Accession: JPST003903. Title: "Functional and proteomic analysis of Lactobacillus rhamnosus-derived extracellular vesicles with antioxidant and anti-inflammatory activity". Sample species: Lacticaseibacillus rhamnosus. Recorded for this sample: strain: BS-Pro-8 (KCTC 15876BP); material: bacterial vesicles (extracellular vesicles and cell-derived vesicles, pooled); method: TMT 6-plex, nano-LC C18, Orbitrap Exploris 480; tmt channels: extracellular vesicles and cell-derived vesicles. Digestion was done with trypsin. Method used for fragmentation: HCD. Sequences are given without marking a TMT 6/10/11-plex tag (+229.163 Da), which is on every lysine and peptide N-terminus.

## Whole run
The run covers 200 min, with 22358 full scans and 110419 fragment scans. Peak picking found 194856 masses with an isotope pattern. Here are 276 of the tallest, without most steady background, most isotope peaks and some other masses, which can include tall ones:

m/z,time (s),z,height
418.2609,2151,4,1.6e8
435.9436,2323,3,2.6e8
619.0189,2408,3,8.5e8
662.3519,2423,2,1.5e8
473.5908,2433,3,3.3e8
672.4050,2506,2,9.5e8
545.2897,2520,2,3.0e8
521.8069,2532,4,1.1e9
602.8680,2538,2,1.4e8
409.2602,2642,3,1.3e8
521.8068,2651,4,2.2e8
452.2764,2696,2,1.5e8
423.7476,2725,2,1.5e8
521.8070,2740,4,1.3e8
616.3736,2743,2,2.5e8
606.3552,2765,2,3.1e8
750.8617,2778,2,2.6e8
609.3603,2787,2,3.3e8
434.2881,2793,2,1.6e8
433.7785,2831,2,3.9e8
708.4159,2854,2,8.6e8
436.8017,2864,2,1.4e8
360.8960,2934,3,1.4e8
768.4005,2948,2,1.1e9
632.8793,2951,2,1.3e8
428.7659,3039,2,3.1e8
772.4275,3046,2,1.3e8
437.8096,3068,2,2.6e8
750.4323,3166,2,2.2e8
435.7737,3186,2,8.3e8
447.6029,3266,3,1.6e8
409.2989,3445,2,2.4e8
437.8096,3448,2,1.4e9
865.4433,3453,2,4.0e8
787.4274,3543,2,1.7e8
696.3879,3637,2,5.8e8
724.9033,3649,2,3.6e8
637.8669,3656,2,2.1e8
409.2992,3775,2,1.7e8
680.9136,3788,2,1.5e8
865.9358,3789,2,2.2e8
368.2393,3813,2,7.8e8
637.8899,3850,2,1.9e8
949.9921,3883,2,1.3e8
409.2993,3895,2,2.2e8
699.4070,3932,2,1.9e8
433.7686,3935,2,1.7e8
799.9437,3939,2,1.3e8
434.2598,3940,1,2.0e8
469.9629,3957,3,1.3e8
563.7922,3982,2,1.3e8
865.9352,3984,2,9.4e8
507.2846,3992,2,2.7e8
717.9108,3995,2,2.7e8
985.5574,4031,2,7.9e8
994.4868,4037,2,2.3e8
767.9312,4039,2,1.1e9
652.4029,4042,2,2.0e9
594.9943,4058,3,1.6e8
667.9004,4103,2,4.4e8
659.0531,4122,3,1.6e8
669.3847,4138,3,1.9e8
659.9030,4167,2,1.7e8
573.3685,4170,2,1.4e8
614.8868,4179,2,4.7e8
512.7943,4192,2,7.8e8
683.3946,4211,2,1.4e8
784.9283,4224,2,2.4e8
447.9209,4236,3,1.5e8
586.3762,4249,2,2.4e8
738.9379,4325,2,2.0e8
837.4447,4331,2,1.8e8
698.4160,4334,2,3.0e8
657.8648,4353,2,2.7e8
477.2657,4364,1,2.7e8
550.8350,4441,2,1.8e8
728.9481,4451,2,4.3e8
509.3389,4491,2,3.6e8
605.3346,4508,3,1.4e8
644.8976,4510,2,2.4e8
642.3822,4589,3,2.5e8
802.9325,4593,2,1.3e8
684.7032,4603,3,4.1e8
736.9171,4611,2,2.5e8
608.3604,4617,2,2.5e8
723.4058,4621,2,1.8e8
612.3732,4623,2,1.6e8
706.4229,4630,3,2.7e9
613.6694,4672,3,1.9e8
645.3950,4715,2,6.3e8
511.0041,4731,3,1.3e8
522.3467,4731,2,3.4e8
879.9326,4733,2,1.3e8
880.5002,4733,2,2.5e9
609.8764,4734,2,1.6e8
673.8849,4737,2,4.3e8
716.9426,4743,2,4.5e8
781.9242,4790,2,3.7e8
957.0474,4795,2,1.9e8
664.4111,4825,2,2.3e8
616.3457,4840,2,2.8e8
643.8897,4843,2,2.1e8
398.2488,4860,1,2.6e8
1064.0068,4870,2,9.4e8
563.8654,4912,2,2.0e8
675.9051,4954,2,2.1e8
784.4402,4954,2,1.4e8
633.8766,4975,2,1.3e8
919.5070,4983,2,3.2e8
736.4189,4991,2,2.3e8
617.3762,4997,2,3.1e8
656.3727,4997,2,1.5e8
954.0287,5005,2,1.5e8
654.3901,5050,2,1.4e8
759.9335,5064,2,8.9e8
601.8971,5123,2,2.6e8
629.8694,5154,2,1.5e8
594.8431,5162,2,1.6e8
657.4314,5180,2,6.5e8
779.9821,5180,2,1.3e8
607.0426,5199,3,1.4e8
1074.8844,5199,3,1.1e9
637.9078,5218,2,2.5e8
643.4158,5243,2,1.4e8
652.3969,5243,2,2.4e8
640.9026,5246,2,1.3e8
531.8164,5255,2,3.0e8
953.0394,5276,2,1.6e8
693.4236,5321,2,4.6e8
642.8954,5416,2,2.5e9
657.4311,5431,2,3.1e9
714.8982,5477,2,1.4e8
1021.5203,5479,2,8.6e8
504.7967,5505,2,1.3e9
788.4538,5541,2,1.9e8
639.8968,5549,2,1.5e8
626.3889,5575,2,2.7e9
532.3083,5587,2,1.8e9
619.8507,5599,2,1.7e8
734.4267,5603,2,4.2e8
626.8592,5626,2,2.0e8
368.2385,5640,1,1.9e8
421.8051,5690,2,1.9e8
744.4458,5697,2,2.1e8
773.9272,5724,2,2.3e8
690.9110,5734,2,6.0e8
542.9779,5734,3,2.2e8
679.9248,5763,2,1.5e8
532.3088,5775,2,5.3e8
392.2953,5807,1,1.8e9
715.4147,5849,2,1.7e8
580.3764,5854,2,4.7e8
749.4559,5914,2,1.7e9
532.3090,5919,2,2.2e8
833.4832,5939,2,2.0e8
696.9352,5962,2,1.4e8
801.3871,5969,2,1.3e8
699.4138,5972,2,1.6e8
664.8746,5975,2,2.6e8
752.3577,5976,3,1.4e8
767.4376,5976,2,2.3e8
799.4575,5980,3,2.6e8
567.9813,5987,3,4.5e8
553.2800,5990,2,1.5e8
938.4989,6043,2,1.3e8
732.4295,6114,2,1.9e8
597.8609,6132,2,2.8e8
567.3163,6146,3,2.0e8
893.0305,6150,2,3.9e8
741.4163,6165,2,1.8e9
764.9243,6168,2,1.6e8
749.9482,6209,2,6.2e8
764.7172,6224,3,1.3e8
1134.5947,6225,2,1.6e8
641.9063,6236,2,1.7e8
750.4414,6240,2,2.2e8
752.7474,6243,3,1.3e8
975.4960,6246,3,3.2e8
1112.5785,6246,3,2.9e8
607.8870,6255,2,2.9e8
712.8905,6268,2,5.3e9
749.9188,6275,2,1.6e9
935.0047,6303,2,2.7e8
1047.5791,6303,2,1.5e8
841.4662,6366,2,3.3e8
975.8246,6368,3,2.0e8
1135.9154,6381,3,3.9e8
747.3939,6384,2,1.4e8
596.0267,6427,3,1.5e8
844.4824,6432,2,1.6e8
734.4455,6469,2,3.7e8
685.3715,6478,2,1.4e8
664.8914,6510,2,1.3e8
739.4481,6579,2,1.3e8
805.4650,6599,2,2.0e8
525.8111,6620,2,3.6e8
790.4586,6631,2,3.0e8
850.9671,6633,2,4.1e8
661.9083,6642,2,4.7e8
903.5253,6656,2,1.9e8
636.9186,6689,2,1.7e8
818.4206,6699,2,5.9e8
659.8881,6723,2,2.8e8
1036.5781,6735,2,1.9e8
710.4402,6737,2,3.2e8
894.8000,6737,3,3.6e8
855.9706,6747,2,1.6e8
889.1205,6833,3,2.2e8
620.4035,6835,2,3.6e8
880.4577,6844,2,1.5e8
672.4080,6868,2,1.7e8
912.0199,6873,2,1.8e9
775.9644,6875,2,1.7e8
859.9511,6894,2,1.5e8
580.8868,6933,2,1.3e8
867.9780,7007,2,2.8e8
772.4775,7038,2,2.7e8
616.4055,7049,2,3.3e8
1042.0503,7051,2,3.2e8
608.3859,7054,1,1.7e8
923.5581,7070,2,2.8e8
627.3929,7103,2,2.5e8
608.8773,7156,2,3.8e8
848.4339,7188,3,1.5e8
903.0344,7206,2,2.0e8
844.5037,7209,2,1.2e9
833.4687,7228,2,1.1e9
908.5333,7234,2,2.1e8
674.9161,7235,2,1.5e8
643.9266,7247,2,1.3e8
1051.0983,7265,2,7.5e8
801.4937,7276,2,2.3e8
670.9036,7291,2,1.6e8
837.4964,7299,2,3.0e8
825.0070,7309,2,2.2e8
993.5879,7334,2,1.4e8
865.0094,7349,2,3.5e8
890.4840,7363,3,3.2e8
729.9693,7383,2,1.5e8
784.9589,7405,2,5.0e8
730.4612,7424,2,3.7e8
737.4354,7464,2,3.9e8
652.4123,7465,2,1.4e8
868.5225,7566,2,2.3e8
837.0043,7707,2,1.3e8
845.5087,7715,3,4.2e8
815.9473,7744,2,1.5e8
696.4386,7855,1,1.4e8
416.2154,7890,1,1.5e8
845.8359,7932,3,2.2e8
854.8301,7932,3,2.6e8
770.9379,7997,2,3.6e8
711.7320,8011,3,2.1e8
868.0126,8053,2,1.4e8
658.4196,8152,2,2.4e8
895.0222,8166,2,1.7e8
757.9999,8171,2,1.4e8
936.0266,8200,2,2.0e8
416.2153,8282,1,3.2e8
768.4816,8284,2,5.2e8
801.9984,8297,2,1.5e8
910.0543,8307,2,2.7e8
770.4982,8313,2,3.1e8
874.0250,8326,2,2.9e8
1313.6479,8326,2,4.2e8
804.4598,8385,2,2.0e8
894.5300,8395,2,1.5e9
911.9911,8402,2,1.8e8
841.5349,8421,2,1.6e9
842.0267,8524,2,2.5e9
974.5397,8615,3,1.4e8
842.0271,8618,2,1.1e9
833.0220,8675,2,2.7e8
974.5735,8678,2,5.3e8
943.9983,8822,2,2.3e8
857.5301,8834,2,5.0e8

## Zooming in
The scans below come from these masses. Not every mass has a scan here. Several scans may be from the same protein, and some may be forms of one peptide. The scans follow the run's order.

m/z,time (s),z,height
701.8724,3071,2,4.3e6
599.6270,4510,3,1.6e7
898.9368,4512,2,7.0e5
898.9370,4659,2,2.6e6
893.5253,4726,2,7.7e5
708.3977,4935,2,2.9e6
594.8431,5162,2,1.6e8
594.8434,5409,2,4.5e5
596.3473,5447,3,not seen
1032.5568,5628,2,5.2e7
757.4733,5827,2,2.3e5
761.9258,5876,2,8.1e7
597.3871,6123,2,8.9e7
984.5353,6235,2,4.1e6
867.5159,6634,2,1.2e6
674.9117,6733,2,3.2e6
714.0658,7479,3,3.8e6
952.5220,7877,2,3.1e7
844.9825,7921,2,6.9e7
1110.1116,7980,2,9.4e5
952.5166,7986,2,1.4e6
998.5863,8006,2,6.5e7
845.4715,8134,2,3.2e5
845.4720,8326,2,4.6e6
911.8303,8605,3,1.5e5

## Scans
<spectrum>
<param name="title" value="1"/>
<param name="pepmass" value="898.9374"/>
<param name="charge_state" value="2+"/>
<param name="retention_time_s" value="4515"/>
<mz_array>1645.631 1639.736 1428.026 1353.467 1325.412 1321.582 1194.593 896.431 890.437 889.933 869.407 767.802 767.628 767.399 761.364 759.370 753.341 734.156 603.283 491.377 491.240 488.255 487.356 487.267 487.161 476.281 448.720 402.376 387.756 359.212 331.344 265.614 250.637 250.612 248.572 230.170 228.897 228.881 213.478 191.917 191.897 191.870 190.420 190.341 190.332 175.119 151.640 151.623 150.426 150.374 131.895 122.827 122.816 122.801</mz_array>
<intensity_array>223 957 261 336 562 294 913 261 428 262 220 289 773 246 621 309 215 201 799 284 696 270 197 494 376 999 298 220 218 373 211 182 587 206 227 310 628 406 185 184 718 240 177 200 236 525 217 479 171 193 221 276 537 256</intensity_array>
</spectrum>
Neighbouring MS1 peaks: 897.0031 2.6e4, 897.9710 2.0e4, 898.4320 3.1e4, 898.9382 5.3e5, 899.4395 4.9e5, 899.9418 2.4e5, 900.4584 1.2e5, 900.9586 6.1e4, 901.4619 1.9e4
Labelled peaks:
175.119: y1
476.281: y4
1194.593: y10
359.212: b1
488.255: b2
603.283: b3
759.370: b5
896.431: b6
448.720: b6^2
1321.582: b9
753.341: b11-18^2
889.933: parent-18^2
230.170: cleaved tag
890.437: parent-18^2+i
Putative peptide: EEN[Deamidated]GVHYFDTTVR
Confidence in the match: 0.99
Source protein: Aminopeptidase (BWR10_02515, A0AAX0K401)

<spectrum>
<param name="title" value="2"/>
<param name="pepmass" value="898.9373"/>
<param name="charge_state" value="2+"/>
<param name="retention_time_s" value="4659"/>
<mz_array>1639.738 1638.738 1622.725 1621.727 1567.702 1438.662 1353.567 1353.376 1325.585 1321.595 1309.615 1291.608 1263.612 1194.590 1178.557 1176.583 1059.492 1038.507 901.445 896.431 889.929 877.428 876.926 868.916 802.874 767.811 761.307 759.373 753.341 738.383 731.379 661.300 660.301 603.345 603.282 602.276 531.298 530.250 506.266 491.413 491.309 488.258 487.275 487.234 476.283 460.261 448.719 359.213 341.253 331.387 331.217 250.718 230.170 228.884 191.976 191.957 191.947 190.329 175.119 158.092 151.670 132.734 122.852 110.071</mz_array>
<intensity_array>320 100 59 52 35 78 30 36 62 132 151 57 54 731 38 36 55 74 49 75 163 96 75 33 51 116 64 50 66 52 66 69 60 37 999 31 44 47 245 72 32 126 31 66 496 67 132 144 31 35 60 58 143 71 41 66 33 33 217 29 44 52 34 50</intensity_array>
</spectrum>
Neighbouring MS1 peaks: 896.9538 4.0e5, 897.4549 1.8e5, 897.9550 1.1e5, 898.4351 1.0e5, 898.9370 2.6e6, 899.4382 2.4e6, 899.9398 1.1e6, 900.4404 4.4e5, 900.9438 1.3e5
Same precursor as scan 1, but 2 min later. The peaks in common include scan 1's b3, b5, b6, b6^2, b9, y1, y4 and y10.
Labelled peaks:
175.119: y1
476.283: y4
738.383: y6
901.445: y7
1038.507: y8
1194.590: y10
1309.615: y11
1438.662: y12
359.213: b1
488.258: b2
603.282: b3
660.301: b4
759.373: b5
896.431: b6
448.719: b6^2
1059.492: b7
530.250: b7^2
1321.595: b9
661.300: b9^2
158.092: y1-17
1176.583: y10-18
1291.608: y11-18
753.341: b11-18^2
802.874: b12-18^2
331.217: a1
460.261: a2
731.379: a5
889.929: parent-18^2
110.071: imm. H
230.170: cleaved tag
Putative peptide: EEN[Deamidated]GVHYFDTTVR
Confidence in the match: 0.99
Source protein: Aminopeptidase (BWR10_02515, A0AAX0K401)

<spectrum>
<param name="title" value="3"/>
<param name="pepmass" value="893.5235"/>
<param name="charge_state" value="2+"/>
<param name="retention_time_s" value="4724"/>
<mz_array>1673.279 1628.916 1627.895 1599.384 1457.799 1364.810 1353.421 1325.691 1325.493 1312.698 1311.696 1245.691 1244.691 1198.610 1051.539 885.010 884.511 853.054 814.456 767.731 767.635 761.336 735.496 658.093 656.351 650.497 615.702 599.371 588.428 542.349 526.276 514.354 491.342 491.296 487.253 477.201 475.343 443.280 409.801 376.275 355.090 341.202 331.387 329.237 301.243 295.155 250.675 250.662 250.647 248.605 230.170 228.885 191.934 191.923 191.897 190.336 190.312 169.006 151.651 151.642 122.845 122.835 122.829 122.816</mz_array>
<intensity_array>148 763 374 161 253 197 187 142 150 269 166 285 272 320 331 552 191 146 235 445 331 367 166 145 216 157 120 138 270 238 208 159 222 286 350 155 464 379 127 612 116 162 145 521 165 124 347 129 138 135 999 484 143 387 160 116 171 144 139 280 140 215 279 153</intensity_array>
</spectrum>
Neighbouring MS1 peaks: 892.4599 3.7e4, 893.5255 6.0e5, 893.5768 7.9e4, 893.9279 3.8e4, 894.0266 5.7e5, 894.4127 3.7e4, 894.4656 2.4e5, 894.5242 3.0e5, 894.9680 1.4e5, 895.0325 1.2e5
Labelled peaks:
376.275: y1
475.343: y2
588.428: y3
735.496: y4
1244.691: y9
1457.799: y11
329.237: b1
443.280: b2
542.349: b3
599.371: b4
1051.539: b8
526.276: b8^2
1198.610: b9
1311.696: b10
656.351: b10^2
301.243: a1
514.354: a3
884.511: parent-18^2
885.010: parent-17^2
230.170: cleaved tag
1245.691: y9+i
Putative peptide: VNVGNNSHFIVK
Confidence in the match: 0.99
Source protein: Aminopeptidase (BWR10_02515, A0AAX0K401)

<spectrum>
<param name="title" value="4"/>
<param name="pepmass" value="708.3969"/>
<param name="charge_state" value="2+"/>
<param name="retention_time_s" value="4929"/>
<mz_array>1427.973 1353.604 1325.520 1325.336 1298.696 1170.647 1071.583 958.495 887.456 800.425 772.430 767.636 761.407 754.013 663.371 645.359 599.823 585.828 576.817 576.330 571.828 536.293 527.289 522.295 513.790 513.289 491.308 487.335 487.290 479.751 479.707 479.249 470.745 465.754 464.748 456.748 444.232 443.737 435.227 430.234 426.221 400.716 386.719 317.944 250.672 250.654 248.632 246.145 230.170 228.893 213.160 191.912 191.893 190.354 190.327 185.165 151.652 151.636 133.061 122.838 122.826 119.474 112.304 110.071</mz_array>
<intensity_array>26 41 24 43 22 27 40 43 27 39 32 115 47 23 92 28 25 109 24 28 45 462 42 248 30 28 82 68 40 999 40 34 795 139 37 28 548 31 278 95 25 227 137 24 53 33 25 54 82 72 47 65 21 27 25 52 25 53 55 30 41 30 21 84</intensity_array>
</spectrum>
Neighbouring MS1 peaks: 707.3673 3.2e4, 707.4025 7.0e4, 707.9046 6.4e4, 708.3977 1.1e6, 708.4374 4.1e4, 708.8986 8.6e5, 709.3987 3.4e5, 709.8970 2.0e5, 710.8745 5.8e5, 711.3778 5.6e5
Labelled peaks:
133.061: y1
246.145: y2
576.330: b3
663.371: b4
800.425: b5
400.716: b5^2
887.456: b6
444.232: b6^2
958.495: b7
479.751: b7^2
1071.583: b8
536.293: b8^2
1170.647: b9
585.828: b9^2
645.359: b4-18
435.227: b6-18^2
470.745: b7-18^2
527.289: b8-18^2
576.817: b9-18^2
772.430: a5
185.165: int IV-28
213.160: int IV
110.071: imm. H
230.170: cleaved tag
Putative peptide: FAQSHSAIVIN
Confidence in the match: 0.99
Source protein: Aminopeptidase (BWR10_02515, A0AAX0K401)

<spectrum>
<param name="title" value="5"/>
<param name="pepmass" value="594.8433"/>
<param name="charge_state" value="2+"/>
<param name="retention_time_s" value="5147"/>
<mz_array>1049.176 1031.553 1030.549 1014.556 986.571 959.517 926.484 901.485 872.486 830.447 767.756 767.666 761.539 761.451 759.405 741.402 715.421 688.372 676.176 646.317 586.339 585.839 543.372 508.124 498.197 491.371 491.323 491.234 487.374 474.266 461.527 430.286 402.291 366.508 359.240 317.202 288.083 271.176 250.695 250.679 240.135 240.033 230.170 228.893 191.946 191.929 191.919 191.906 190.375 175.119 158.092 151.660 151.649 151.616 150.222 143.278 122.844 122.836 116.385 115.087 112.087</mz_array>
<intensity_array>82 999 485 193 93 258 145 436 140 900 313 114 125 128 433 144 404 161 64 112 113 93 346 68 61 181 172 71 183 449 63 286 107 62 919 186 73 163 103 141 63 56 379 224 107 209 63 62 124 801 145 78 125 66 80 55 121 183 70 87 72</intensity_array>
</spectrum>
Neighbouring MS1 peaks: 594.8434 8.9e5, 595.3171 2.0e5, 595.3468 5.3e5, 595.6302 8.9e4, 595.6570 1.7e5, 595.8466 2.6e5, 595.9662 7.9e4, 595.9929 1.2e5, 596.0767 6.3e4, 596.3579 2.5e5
Labelled peaks:
175.119: y1
359.240: y3
474.266: y4
646.317: y6
759.405: y7
872.486: y8
317.202: b1
430.286: b2
543.372: b3
715.421: b5
830.447: b6
901.485: b7
1014.556: b8
158.092: y1-17
271.176: y2-17
402.291: a2
986.571: a8
585.839: parent-18^2
586.339: parent-17^2
288.083: int GDD
112.087: imm. R-17
230.170: cleaved tag
Putative peptide: SLIGDDALR
Confidence in the match: 0.99
Source protein: Aminopeptidase (BWR10_02515, A0AAX0K401)

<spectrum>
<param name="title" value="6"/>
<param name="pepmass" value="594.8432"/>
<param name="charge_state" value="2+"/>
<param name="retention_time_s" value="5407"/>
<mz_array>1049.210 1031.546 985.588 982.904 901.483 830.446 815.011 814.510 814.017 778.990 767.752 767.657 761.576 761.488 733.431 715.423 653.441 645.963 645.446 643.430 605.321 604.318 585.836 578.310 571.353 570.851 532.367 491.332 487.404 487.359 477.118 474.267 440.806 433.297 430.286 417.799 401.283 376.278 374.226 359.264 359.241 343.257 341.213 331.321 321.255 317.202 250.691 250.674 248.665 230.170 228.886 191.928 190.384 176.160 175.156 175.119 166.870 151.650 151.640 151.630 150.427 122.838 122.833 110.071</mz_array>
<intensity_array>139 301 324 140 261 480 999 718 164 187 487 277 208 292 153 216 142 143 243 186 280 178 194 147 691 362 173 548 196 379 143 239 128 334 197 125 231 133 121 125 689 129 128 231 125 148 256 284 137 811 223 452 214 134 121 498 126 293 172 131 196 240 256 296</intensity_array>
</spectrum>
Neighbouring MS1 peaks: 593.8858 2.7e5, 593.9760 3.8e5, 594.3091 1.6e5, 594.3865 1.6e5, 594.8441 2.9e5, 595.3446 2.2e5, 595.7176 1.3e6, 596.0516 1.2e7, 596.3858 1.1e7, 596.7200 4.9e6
The same precursor as scan 5, but 4 min later. Shared peaks include that scan's b1, b2, b5, b6, b7, y1, y3 and y4.
Labelled peaks:
175.119: y1
359.241: y3
474.267: y4
317.202: b1
430.286: b2
715.423: b5
830.446: b6
901.483: b7
585.836: parent-18^2
230.170: cleaved tag
Putative peptide: SLIGDDALR
Confidence in the match: 0.99
Source protein: Aminopeptidase (BWR10_02515, A0AAX0K401)

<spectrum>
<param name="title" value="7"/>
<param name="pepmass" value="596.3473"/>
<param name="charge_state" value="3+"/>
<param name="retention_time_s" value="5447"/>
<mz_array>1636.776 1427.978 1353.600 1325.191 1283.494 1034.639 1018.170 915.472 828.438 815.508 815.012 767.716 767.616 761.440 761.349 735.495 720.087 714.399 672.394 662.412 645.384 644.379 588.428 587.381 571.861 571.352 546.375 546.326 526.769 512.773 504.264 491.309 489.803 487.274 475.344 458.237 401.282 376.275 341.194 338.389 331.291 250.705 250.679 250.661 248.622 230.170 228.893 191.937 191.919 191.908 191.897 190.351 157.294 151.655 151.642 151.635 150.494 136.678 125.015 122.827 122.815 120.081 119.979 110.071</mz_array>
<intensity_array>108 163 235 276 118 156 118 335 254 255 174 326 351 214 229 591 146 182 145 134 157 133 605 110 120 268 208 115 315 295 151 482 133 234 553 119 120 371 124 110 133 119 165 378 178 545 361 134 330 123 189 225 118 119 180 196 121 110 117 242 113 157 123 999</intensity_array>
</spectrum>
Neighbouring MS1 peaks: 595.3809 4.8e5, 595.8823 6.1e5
Compared with scan 3, the neutral mass is about 0.99 Da heavier. Recurring here: scan 3's y1, y2, y3 and y4. Shifted by that mass, divided by the ion's charge: scan 3's b8^2 to 526.769.
Labelled peaks:
376.275: y1
475.344: y2
588.428: y3
735.495: y4
714.399: b5
828.438: b6
915.472: b7
526.769: b8^2
110.071: imm. H
120.081: imm. F
230.170: cleaved tag
Putative peptide: VN[Deamidated]VGNNSHFIVK
Confidence in the match: 0.60
Alternative assignments: VNVGN[Deamidated]NSHFIVK (0.35)
Localization is not certain.
Source protein: Aminopeptidase (BWR10_02515, A0AAX0K401)

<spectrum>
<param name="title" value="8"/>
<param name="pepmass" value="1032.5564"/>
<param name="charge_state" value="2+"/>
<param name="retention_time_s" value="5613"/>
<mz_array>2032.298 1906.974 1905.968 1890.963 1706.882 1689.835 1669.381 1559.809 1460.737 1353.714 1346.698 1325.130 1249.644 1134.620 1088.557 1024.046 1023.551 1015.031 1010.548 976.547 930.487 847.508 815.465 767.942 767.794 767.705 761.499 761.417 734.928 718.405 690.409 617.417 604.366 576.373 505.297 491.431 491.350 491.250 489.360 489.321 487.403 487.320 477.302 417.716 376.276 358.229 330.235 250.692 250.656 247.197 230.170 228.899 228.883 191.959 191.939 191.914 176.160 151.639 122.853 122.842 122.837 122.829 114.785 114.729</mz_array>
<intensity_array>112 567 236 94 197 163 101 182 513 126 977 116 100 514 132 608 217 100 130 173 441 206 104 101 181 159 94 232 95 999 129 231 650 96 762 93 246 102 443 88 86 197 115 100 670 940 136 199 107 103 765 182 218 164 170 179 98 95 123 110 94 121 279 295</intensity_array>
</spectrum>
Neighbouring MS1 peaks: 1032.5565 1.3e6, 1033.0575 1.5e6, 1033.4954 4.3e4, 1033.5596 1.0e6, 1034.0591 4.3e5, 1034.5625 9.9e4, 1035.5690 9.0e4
Labelled peaks:
376.276: y1
489.360: y2
617.417: y3
847.508: y5
976.547: y6
1134.620: y8
1249.644: y9
1346.698: y10
1460.737: y11
1559.809: y12
1706.882: y13
358.229: b1
505.297: b2
604.366: b3
718.405: b4
815.465: b5
930.487: b6
1088.557: b8
330.235: a1
477.302: a2
576.373: a3
690.409: a4
1023.551: parent-18^2
1024.046: parent-17^2
230.170: cleaved tag
Putative peptide: QFVNPDSAEETQLK
Confidence in the match: 0.99
Source protein: Aminopeptidase (BWR10_02515, A0AAX0K401)

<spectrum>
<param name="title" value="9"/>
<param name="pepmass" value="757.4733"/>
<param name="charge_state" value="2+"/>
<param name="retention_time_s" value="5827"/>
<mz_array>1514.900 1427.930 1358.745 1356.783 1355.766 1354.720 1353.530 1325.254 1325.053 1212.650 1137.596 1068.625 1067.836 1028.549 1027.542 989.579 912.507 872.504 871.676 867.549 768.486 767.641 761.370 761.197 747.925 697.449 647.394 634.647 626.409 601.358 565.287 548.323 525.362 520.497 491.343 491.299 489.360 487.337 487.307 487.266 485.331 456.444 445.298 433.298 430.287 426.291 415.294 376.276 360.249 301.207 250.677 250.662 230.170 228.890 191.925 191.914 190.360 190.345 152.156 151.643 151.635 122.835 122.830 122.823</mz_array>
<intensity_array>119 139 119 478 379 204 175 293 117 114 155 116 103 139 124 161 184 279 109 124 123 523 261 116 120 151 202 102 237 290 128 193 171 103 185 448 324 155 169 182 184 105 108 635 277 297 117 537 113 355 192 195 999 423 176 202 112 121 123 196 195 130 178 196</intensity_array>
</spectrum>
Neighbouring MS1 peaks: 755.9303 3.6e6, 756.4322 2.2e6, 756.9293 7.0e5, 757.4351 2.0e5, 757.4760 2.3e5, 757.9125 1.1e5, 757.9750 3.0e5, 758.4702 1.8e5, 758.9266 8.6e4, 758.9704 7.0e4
Labelled peaks:
376.276: y1
433.298: y2
548.323: y3
647.394: y4
989.579: y8
426.291: b2
525.362: b3
626.409: b4
697.449: b5
768.486: b6
867.549: b7
230.170: cleaved tag
Putative peptide: PVVTAAVVDGK
Confidence in the match: 0.99
Source protein: Aminopeptidase (BWR10_02515, A0AAX0K401)

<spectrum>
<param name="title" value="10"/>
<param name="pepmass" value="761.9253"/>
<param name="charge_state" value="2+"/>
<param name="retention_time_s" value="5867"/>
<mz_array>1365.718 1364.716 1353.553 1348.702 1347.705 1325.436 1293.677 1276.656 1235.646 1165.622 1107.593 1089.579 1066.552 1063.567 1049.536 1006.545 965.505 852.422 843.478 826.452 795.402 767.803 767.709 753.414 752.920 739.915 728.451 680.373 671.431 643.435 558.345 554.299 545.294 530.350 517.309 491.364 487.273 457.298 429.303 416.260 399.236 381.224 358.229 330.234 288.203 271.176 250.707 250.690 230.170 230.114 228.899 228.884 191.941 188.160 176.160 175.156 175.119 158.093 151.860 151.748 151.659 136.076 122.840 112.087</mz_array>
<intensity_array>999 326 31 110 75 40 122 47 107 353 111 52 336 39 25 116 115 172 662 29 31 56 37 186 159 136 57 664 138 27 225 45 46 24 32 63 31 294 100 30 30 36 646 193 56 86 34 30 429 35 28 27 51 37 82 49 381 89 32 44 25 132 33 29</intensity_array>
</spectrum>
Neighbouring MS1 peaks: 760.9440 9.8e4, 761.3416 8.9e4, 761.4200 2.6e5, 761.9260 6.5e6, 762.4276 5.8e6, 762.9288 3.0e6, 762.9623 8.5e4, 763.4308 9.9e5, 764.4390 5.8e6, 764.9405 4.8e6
Labelled peaks:
175.119: y1
288.203: y2
416.260: y3
517.309: y4
680.373: y5
795.402: y6
852.422: y7
965.505: y8
1066.552: y9
1165.622: y10
358.229: b1
457.298: b2
558.345: b3
671.431: b4
728.451: b5
843.478: b6
1006.545: b7
1107.593: b8
1235.646: b9
158.093: y1-17
271.176: y2-17
399.236: y3-17
1049.536: y9-17
826.452: b6-17
1089.579: b8-18
330.234: a1
429.303: a2
530.350: a3
643.435: a4
752.920: parent-18^2
753.414: parent-17^2
230.114: int TQ
112.087: imm. R-17
136.076: imm. Y
230.170: cleaved tag
Putative peptide: QVTLGDYTQLR
Confidence in the match: 0.99
Source protein: Aminopeptidase (BWR10_02515, A0AAX0K401)

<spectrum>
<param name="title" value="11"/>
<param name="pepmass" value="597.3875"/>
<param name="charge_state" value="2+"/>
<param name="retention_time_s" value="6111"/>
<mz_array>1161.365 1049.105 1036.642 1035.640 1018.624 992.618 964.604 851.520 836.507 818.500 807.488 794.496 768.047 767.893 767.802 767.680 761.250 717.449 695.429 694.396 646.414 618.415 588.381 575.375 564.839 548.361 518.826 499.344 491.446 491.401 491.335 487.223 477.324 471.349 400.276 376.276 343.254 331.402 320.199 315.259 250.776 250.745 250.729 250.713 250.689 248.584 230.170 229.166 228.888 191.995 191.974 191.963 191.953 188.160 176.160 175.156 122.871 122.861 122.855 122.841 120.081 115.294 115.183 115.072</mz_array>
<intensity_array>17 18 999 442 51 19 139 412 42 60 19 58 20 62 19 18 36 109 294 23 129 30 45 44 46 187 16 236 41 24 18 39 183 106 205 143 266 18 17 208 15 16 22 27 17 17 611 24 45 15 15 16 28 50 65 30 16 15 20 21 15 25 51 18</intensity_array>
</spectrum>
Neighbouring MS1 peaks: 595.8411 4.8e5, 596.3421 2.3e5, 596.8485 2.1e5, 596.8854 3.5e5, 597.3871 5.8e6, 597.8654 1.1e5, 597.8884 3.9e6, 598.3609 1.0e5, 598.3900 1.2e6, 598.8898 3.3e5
Labelled peaks:
376.276: y1
477.324: y2
548.361: y3
695.429: y4
794.496: y5
851.520: y6
343.254: b1
400.276: b2
499.344: b3
646.414: b4
717.449: b5
818.500: b6
315.259: a1
471.349: a3
618.415: a4
588.381: parent-18^2
120.081: imm. F
230.170: cleaved tag
Putative peptide: IGVFATK
Confidence in the match: 0.99
Source protein: Aminopeptidase (BWR10_02515, A0AAX0K401)

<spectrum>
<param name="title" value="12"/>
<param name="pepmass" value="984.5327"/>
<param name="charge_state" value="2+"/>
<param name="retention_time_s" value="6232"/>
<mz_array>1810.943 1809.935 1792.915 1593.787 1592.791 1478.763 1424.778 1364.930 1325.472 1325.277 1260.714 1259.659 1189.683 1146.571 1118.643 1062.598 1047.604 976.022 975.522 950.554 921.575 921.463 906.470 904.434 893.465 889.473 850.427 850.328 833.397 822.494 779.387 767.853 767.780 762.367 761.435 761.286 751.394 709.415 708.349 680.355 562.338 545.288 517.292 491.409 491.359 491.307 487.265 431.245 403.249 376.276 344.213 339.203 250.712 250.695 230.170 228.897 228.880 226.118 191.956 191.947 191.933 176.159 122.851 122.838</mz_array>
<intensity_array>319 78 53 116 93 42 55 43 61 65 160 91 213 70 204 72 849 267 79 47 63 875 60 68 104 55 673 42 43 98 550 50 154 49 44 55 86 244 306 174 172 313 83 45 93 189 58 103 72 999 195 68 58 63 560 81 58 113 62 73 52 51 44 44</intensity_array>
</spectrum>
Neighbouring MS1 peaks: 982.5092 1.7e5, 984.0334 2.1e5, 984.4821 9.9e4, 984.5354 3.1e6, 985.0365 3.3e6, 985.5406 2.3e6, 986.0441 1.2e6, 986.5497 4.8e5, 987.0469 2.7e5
Labelled peaks:
376.276: y1
491.307: y2
562.338: y3
709.415: y4
822.494: y5
950.554: y6
1047.604: y7
1118.643: y8
1189.683: y9
1260.714: y10
344.213: b1
431.245: b2
545.288: b3
708.349: b4
779.387: b5
850.427: b6
921.463: b7
1146.571: b9
1259.659: b10
1592.791: b13
762.367: b5-17
833.397: b6-17
904.434: b7-17
403.249: a2
517.292: a3
680.355: a4
751.394: a5
893.465: a7
975.522: parent-18^2
976.022: parent-17^2
226.118: int PQ
339.203: int PQI
230.170: cleaved tag
1593.787: b13+i
Putative peptide: NSNYAAAPQIFADK
Confidence in the match: 0.99
Source protein: Aminopeptidase (BWR10_02515, A0AAX0K401)

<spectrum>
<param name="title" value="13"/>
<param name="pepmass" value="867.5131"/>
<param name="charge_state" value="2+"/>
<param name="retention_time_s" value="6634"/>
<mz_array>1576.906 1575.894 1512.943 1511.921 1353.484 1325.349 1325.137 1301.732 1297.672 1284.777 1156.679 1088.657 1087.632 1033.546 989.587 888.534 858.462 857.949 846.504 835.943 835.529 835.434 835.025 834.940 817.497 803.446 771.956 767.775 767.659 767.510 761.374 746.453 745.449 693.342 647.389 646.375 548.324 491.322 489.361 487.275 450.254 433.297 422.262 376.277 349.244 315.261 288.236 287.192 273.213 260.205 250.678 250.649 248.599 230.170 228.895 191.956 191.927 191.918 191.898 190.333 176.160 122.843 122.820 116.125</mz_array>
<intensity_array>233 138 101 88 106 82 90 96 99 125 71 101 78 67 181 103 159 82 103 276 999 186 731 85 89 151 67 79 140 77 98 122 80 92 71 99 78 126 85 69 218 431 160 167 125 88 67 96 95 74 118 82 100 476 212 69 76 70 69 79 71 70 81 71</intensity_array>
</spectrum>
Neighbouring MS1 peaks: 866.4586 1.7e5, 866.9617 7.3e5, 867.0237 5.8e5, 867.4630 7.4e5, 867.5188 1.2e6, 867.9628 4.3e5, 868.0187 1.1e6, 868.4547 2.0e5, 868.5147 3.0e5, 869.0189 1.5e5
Relative to scan 9, this peptide measures about 220.08 Da heavier. The peaks in common include that scan's y1, y2, y3, y4 and y8. Shifted by that mass: that scan's b2 to 646.375 (b4 here), b3 to 745.449 (b5 here), b4 to 846.504 (b6 here), b7 to 1087.632 (b9 here).
Labelled peaks:
376.277: y1
433.297: y2
548.324: y3
647.389: y4
746.453: y5
817.497: y6
888.534: y7
989.587: y8
1088.657: y9
1284.777: y11
287.192: b1
450.254: b2
646.375: b4
745.449: b5
846.504: b6
1087.632: b9
1301.732: b11
422.262: a2
230.170: cleaved tag
Putative peptide: GYPVVTAAVVDGK
Confidence in the match: 0.99
Source protein: Aminopeptidase (BWR10_02515, A0AAX0K401)

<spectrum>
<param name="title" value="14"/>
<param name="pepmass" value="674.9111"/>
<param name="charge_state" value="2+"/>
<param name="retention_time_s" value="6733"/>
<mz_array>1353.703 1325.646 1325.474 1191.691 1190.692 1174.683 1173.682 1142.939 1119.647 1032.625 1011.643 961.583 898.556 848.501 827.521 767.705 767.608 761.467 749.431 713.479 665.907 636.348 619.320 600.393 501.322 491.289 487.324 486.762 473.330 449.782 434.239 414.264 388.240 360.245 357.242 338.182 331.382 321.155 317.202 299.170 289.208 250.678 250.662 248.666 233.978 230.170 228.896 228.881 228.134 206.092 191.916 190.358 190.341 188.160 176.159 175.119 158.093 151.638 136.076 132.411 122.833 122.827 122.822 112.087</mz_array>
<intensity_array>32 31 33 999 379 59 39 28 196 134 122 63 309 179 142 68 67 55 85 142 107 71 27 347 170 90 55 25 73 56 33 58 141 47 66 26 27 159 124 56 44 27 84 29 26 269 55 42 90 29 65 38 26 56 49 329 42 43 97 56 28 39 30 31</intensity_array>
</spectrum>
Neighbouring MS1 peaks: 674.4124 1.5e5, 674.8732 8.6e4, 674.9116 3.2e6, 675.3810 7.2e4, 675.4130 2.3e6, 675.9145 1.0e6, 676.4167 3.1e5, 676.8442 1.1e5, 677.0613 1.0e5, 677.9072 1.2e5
Labelled peaks:
175.119: y1
338.182: y2
636.348: y5
749.431: y6
848.501: y7
961.583: y8
1032.625: y9
317.202: b1
388.240: b2
501.322: b3
600.393: b4
713.479: b5
827.521: b6
898.556: b7
1011.643: b8
158.093: y1-17
321.155: y2-17
434.239: y3-17
619.320: y5-17
289.208: a1
360.245: a2
473.330: a3
665.907: parent-18^2
228.134: int IN
299.170: int INA
112.087: imm. R-17
136.076: imm. Y
230.170: cleaved tag
Putative peptide: SAIVINALYR
Confidence in the match: 0.99
Source protein: Aminopeptidase (BWR10_02515, A0AAX0K401)

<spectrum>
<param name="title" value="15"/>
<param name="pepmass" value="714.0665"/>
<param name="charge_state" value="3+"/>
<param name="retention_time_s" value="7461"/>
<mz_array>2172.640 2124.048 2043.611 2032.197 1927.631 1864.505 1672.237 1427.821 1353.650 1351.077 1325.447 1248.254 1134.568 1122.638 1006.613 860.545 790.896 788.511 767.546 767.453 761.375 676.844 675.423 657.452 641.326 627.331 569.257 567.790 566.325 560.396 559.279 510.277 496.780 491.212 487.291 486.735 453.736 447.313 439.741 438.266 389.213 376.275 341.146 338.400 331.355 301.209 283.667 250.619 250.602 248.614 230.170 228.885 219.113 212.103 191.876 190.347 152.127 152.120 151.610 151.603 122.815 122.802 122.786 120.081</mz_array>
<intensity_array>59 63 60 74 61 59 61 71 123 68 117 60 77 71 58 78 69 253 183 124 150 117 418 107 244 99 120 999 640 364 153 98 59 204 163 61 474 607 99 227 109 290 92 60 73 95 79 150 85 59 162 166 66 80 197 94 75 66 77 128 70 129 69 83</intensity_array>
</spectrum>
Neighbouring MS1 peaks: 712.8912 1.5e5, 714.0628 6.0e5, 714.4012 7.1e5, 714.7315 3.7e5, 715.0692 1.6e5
Labelled peaks:
376.275: y1
447.313: y2
560.396: y3
675.423: y4
788.511: y5
1006.613: y7
301.209: b1
438.266: b2
566.325: b3
283.667: b3^2
389.213: b5^2
453.736: b6^2
510.277: b7^2
1134.568: b8
567.790: b8^2
641.326: b9^2
676.844: b10^2
790.896: b12^2
559.279: b8-17^2
212.103: int PN
219.113: int FA
341.146: int PNE
569.257: int PNELD
120.081: imm. F
230.170: cleaved tag
Putative peptide: AHQPNELDFALDIAK
Confidence in the match: 0.99
Source protein: Aminopeptidase (BWR10_02515, A0AAX0K401)

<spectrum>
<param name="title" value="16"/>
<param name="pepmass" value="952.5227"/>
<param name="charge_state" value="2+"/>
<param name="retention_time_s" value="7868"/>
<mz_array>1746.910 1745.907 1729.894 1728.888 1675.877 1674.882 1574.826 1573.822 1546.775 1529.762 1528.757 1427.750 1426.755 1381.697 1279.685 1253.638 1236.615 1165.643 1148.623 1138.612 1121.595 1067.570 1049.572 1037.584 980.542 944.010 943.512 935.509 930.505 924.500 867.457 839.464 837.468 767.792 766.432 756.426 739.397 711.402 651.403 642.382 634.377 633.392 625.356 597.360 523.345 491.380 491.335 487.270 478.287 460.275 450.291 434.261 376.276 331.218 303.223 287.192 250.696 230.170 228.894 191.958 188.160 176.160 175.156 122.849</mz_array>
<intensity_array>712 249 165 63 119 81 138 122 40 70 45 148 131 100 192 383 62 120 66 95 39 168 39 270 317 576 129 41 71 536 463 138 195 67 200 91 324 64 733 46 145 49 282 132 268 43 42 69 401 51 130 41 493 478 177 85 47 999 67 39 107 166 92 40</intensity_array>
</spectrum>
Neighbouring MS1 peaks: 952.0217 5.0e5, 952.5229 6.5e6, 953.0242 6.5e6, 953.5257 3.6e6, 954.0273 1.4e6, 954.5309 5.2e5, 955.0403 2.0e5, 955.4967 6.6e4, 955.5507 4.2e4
Labelled peaks:
376.276: y1
523.345: y2
651.403: y3
766.432: y4
837.468: y5
924.500: y6
1037.584: y7
1165.643: y8
1279.685: y9
1426.755: y10
1573.822: y11
331.218: b1
478.287: b2
625.356: b3
739.397: b4
867.457: b5
980.542: b6
1067.570: b7
1138.612: b8
1253.638: b9
1381.697: b10
1528.757: b11
633.392: y3-18
634.377: y3-17
1148.623: y8-17
460.275: b2-18
1049.572: b7-18
1236.615: b9-17
303.223: a1
450.291: a2
597.360: a3
711.402: a4
839.464: a5
943.512: parent-18^2
944.010: parent-17^2
230.170: cleaved tag
1427.750: y10+i
1529.762: b11+i
1574.826: y11+i
Putative peptide: TFFNQLSADQFK
Confidence in the match: 0.99
Source protein: Aminopeptidase (BWR10_02515, A0AAX0K401)

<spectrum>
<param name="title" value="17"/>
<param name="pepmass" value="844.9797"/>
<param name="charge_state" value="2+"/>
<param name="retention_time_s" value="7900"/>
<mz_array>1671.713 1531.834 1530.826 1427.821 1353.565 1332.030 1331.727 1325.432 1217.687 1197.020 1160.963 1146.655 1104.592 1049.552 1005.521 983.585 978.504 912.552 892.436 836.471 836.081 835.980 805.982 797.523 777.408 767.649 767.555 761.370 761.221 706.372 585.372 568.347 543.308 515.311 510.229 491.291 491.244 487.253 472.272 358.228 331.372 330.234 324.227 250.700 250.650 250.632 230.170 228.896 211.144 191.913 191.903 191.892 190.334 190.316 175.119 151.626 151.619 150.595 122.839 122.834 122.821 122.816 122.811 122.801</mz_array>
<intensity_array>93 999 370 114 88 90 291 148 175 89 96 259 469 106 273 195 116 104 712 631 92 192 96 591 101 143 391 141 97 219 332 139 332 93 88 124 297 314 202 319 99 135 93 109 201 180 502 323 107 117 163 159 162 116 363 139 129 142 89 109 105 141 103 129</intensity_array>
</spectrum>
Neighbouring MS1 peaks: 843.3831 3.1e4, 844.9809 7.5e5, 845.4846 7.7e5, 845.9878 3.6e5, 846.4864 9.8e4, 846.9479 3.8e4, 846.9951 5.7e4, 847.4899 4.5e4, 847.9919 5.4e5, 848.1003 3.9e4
Labelled peaks:
175.119: y1
585.372: y5
797.523: y7
912.552: y8
983.585: y9
1146.655: y10
1217.687: y11
1331.727: y12
358.228: b1
472.272: b2
543.308: b3
706.372: b4
777.408: b5
892.436: b6
1005.521: b7
1104.592: b8
1427.821: b11
568.347: y5-17
330.234: a1
515.311: a3
835.980: parent-18^2
836.471: parent-17^2
211.144: int PL
324.227: int PLL
230.170: cleaved tag
Putative peptide: QNAYADIVPLLSR
Confidence in the match: 0.99
Source protein: Aminopeptidase (BWR10_02515, A0AAX0K401)

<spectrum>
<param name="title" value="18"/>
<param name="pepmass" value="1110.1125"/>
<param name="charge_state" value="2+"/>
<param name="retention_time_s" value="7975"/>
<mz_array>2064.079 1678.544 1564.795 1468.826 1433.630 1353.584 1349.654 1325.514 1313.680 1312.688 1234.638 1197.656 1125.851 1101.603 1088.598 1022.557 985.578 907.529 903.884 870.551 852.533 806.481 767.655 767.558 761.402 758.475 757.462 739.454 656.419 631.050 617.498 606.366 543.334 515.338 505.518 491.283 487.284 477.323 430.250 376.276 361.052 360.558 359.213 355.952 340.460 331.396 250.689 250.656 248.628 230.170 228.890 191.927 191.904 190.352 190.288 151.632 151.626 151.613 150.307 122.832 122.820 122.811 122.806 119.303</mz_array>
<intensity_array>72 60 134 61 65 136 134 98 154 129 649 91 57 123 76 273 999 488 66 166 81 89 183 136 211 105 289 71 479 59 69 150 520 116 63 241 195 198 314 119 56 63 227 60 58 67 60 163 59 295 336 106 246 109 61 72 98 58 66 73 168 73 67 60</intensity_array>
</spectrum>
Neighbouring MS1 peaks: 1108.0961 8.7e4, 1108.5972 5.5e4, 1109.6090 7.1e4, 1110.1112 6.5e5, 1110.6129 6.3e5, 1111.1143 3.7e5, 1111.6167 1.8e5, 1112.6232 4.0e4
Labelled peaks:
376.276: y1
477.323: y2
606.366: y3
806.481: y5
907.529: y6
1022.557: y7
1234.638: y9
1349.654: y10
359.213: b1
430.250: b2
543.334: b3
656.419: b4
757.462: b5
870.551: b6
985.578: b7
1197.656: b9
1312.688: b10
739.454: b5-18
852.533: b6-18
515.338: a3
1101.603: parent-17^2
230.170: cleaved tag
1313.680: b10+i
Putative peptide: EALLTLDPDN[Deamidated]TSLETK
Confidence in the match: 0.99
Source protein: Aminopeptidase (BWR10_02515, A0AAX0K401)

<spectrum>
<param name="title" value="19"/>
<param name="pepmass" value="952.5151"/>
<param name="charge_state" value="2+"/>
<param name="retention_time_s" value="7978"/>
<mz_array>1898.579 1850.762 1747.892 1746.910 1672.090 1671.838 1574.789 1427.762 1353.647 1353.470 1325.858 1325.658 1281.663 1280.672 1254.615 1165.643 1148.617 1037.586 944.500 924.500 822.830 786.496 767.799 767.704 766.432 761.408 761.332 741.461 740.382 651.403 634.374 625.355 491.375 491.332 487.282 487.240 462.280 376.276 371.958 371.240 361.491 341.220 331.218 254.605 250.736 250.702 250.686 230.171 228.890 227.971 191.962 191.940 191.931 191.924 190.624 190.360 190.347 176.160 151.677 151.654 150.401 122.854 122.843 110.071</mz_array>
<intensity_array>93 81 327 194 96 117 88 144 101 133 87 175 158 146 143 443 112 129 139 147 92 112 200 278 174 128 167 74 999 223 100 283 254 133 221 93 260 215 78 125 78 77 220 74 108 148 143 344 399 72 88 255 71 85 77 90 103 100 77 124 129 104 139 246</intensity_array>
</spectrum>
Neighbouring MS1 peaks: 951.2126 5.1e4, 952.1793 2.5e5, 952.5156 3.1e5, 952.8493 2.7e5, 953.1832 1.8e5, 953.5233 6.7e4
The same precursor as scan 16, but 2 min later. Shared peaks include scan 16's b1, b3, y1, y3, y4, y6, y7 and y8.
Labelled peaks:
376.276: y1
651.403: y3
766.432: y4
924.500: y6
1037.586: y7
1165.643: y8
331.218: b1
625.355: b3
634.374: y3-17
1148.617: y8-17
230.171: cleaved tag
Putative peptide: TFFNQLSADQFK
Confidence in the match: 0.90
Source protein: Aminopeptidase (BWR10_02515, A0AAX0K401)

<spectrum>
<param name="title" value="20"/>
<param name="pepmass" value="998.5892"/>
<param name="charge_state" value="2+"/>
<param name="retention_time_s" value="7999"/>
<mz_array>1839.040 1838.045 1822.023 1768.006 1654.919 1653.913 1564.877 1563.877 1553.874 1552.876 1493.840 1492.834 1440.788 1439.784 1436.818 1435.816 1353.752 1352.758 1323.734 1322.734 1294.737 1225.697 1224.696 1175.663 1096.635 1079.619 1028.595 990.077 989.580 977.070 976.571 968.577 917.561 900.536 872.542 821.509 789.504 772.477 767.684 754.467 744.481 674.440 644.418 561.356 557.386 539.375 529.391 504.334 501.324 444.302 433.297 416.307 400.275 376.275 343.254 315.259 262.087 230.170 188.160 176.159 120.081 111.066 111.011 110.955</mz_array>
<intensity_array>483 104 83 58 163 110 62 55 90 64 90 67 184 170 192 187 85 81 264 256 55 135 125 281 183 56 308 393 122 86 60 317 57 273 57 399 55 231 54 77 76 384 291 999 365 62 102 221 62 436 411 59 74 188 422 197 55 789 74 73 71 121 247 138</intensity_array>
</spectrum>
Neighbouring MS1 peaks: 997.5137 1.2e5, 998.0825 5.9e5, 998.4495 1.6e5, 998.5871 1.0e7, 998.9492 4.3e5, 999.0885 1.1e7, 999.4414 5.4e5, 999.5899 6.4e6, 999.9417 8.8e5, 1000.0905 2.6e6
Labelled peaks:
376.275: y1
433.297: y2
504.334: y3
561.356: y4
674.440: y5
821.509: y6
968.577: y7
1096.635: y8
1224.696: y9
1352.758: y10
1439.784: y11
1552.876: y12
1653.913: y13
343.254: b1
444.302: b2
557.386: b3
644.418: b4
772.477: b5
900.536: b6
1028.595: b7
1175.663: b8
1322.734: b9
1435.816: b10
1492.834: b11
1563.877: b12
1079.619: y8-17
539.375: b3-18
754.467: b5-18
315.259: a1
416.307: a2
529.391: a3
744.481: a5
872.542: a6
1294.737: a9
989.580: parent-18^2
990.077: parent-17^2
120.081: imm. F
230.170: cleaved tag
1225.697: y9+i
1323.734: b9+i
1353.752: y10+i
1436.818: b10+i
1440.788: y11+i
1493.840: b11+i
1553.874: y12+i
1564.877: b12+i
1654.919: y13+i
Putative peptide: LTLSQQQFFIGAGK
Confidence in the match: 0.99
Source protein: Aminopeptidase (BWR10_02515, A0AAX0K401)

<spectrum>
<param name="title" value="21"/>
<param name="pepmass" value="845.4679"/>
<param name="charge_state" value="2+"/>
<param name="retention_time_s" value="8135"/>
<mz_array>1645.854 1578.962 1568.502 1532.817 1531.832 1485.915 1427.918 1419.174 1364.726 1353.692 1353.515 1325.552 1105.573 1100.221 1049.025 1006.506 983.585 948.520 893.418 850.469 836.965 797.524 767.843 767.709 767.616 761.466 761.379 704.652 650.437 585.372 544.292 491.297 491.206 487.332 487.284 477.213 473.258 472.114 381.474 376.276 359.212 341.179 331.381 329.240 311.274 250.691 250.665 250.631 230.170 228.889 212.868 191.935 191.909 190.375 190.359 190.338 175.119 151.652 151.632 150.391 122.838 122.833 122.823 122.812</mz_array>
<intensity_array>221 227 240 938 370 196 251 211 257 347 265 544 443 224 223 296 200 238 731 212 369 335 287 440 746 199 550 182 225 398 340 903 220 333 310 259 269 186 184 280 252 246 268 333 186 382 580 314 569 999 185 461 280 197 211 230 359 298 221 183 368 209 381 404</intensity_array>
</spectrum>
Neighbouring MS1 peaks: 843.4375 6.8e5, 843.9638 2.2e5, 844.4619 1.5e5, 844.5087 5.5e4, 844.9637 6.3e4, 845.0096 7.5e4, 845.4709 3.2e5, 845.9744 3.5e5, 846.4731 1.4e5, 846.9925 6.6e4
Compared with scan 17, this peptide measures about 0.98 Da heavier. Shared peaks include that scan's y1, y5, y7 and y9. Shifted by that mass: scan 17's b1 to 359.212, b2 to 473.258, b3 to 544.292, b6 to 893.418, b7 to 1006.506.
Labelled peaks:
175.119: y1
585.372: y5
797.524: y7
983.585: y9
359.212: b1
473.258: b2
544.292: b3
893.418: b6
1006.506: b7
1105.573: b8
836.965: parent-17^2
230.170: cleaved tag
Putative peptide: Q[Deamidated]NAYADIVPLLSR
Confidence in the match: 0.80
Alternative assignments: QN[Deamidated]AYADIVPLLSR (0.10)
Localization is not certain.
Source protein: Aminopeptidase (BWR10_02515, A0AAX0K401)

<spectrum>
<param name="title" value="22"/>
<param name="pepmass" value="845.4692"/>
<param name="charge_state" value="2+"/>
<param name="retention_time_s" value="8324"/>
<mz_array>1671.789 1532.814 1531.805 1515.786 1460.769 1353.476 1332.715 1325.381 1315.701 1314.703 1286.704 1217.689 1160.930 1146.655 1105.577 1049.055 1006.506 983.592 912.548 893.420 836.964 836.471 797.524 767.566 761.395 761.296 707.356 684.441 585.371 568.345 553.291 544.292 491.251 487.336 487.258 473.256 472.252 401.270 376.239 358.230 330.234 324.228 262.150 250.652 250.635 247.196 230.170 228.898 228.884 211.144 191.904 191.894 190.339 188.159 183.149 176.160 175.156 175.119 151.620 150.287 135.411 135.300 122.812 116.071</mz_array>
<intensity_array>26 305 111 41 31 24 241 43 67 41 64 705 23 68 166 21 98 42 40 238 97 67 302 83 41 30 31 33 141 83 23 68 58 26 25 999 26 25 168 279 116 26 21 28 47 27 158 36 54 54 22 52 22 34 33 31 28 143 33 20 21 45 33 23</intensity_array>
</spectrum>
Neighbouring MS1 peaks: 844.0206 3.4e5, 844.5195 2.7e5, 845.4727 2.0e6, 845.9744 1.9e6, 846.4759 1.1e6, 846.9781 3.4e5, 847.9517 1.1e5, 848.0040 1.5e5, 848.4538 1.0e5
Against scan 17, this peptide measures about 0.98 Da heavier. The peaks in common include scan 17's b1, y1, y5, y7, y8, y9, y10 and y11. Shifted by that mass: that scan's b2 to 473.256, b3 to 544.292, b4 to 707.356, b6 to 893.420, b7 to 1006.506.
Labelled peaks:
175.119: y1
262.150: y2
585.371: y5
684.441: y6
797.524: y7
912.548: y8
983.592: y9
1146.655: y10
1217.689: y11
1332.715: y12
358.230: b1
473.256: b2
544.292: b3
707.356: b4
893.420: b6
1006.506: b7
1105.577: b8
1315.701: b10
568.345: y5-17
1314.703: y12-18
330.234: a1
836.471: parent-18^2
836.964: parent-17^2
183.149: int PL-28
211.144: int PL
324.228: int PLL
230.170: cleaved tag
Putative peptide: QN[Deamidated]AYADIVPLLSR
Confidence in the match: 0.99
Source protein: Aminopeptidase (BWR10_02515, A0AAX0K401)

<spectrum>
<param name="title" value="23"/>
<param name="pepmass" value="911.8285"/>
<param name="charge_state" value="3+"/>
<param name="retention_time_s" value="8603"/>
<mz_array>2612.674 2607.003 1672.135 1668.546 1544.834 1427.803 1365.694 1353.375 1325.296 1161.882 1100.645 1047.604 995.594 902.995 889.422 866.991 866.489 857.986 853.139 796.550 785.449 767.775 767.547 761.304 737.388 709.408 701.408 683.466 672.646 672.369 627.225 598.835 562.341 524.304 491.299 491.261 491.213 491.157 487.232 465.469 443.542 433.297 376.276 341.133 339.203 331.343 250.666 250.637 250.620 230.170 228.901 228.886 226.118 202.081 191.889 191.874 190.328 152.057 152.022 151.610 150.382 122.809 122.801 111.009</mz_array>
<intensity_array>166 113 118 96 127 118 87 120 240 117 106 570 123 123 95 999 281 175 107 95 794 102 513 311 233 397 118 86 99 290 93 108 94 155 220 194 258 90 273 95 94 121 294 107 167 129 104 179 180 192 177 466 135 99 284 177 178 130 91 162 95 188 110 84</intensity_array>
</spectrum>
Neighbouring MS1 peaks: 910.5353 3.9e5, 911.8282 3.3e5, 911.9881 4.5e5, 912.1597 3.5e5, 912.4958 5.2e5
Against scan 12, this peptide measures about 765.41 Da heavier. The peaks in common include that scan's y1, y2, y3, y4 and y7.
Labelled peaks:
376.276: y1
491.299: y2
562.341: y3
709.408: y4
1047.604: y7
524.304: y7^2
672.369: b3
785.449: b4
995.594: b6
1100.645: y8-18
339.203: int QIP
230.170: cleaved tag
Putative peptide: QWQIPLNSNYAAAPQIFADK
Confidence in the match: 0.90
Source protein: Aminopeptidase (BWR10_02515, A0AAX0K401)

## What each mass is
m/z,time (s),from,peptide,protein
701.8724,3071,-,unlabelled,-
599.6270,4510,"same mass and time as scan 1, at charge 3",EEN[Deamidated]GVHYFDTTVR,Aminopeptidase (A0AAX0K401)
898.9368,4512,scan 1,EEN[Deamidated]GVHYFDTTVR,Aminopeptidase (A0AAX0K401)
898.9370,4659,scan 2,EEN[Deamidated]GVHYFDTTVR,Aminopeptidase (A0AAX0K401)
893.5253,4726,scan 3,VNVGNNSHFIVK,Aminopeptidase (A0AAX0K401)
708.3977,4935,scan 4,FAQSHSAIVIN,Aminopeptidase (A0AAX0K401)
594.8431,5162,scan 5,SLIGDDALR,Aminopeptidase (A0AAX0K401)
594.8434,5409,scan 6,SLIGDDALR,Aminopeptidase (A0AAX0K401)
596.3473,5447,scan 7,VN[Deamidated]VGNNSHFIVK (site uncertain),Aminopeptidase (A0AAX0K401)
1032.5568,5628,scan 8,QFVNPDSAEETQLK,Aminopeptidase (A0AAX0K401)
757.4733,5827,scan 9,PVVTAAVVDGK,Aminopeptidase (A0AAX0K401)
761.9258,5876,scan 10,QVTLGDYTQLR,Aminopeptidase (A0AAX0K401)
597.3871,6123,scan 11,IGVFATK,Aminopeptidase (A0AAX0K401)
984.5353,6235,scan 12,NSNYAAAPQIFADK,Aminopeptidase (A0AAX0K401)
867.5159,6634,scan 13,GYPVVTAAVVDGK,Aminopeptidase (A0AAX0K401)
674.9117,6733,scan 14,SAIVINALYR,Aminopeptidase (A0AAX0K401)
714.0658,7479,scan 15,AHQPNELDFALDIAK,Aminopeptidase (A0AAX0K401)
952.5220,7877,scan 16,TFFNQLSADQFK,Aminopeptidase (A0AAX0K401)
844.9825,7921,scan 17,QNAYADIVPLLSR,Aminopeptidase (A0AAX0K401)
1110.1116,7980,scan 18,EALLTLDPDN[Deamidated]TSLETK,Aminopeptidase (A0AAX0K401)
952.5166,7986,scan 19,TFFNQLSADQFK,Aminopeptidase (A0AAX0K401)
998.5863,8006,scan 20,LTLSQQQFFIGAGK,Aminopeptidase (A0AAX0K401)
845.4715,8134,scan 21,Q[Deamidated]NAYADIVPLLSR (site uncertain),Aminopeptidase (A0AAX0K401)
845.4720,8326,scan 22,QN[Deamidated]AYADIVPLLSR,Aminopeptidase (A0AAX0K401)
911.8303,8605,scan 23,QWQIPLNSNYAAAPQIFADK,Aminopeptidase (A0AAX0K401)

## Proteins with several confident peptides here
- Scans 1, 2, 3, 4, 5, 6, 7, 8, 9, 10, 11, 12, 13, 14, 15, 16, 17, 18, 19, 20, 21, 22 and 23: 17 peptides of Aminopeptidase (BWR10_02515, A0AAX0K401). These scans cover residues 164-176, 202-223, 265-280, 388-396, 440-466, 471-501, 510-521, 557-584 and 591-616 of its 844 residues.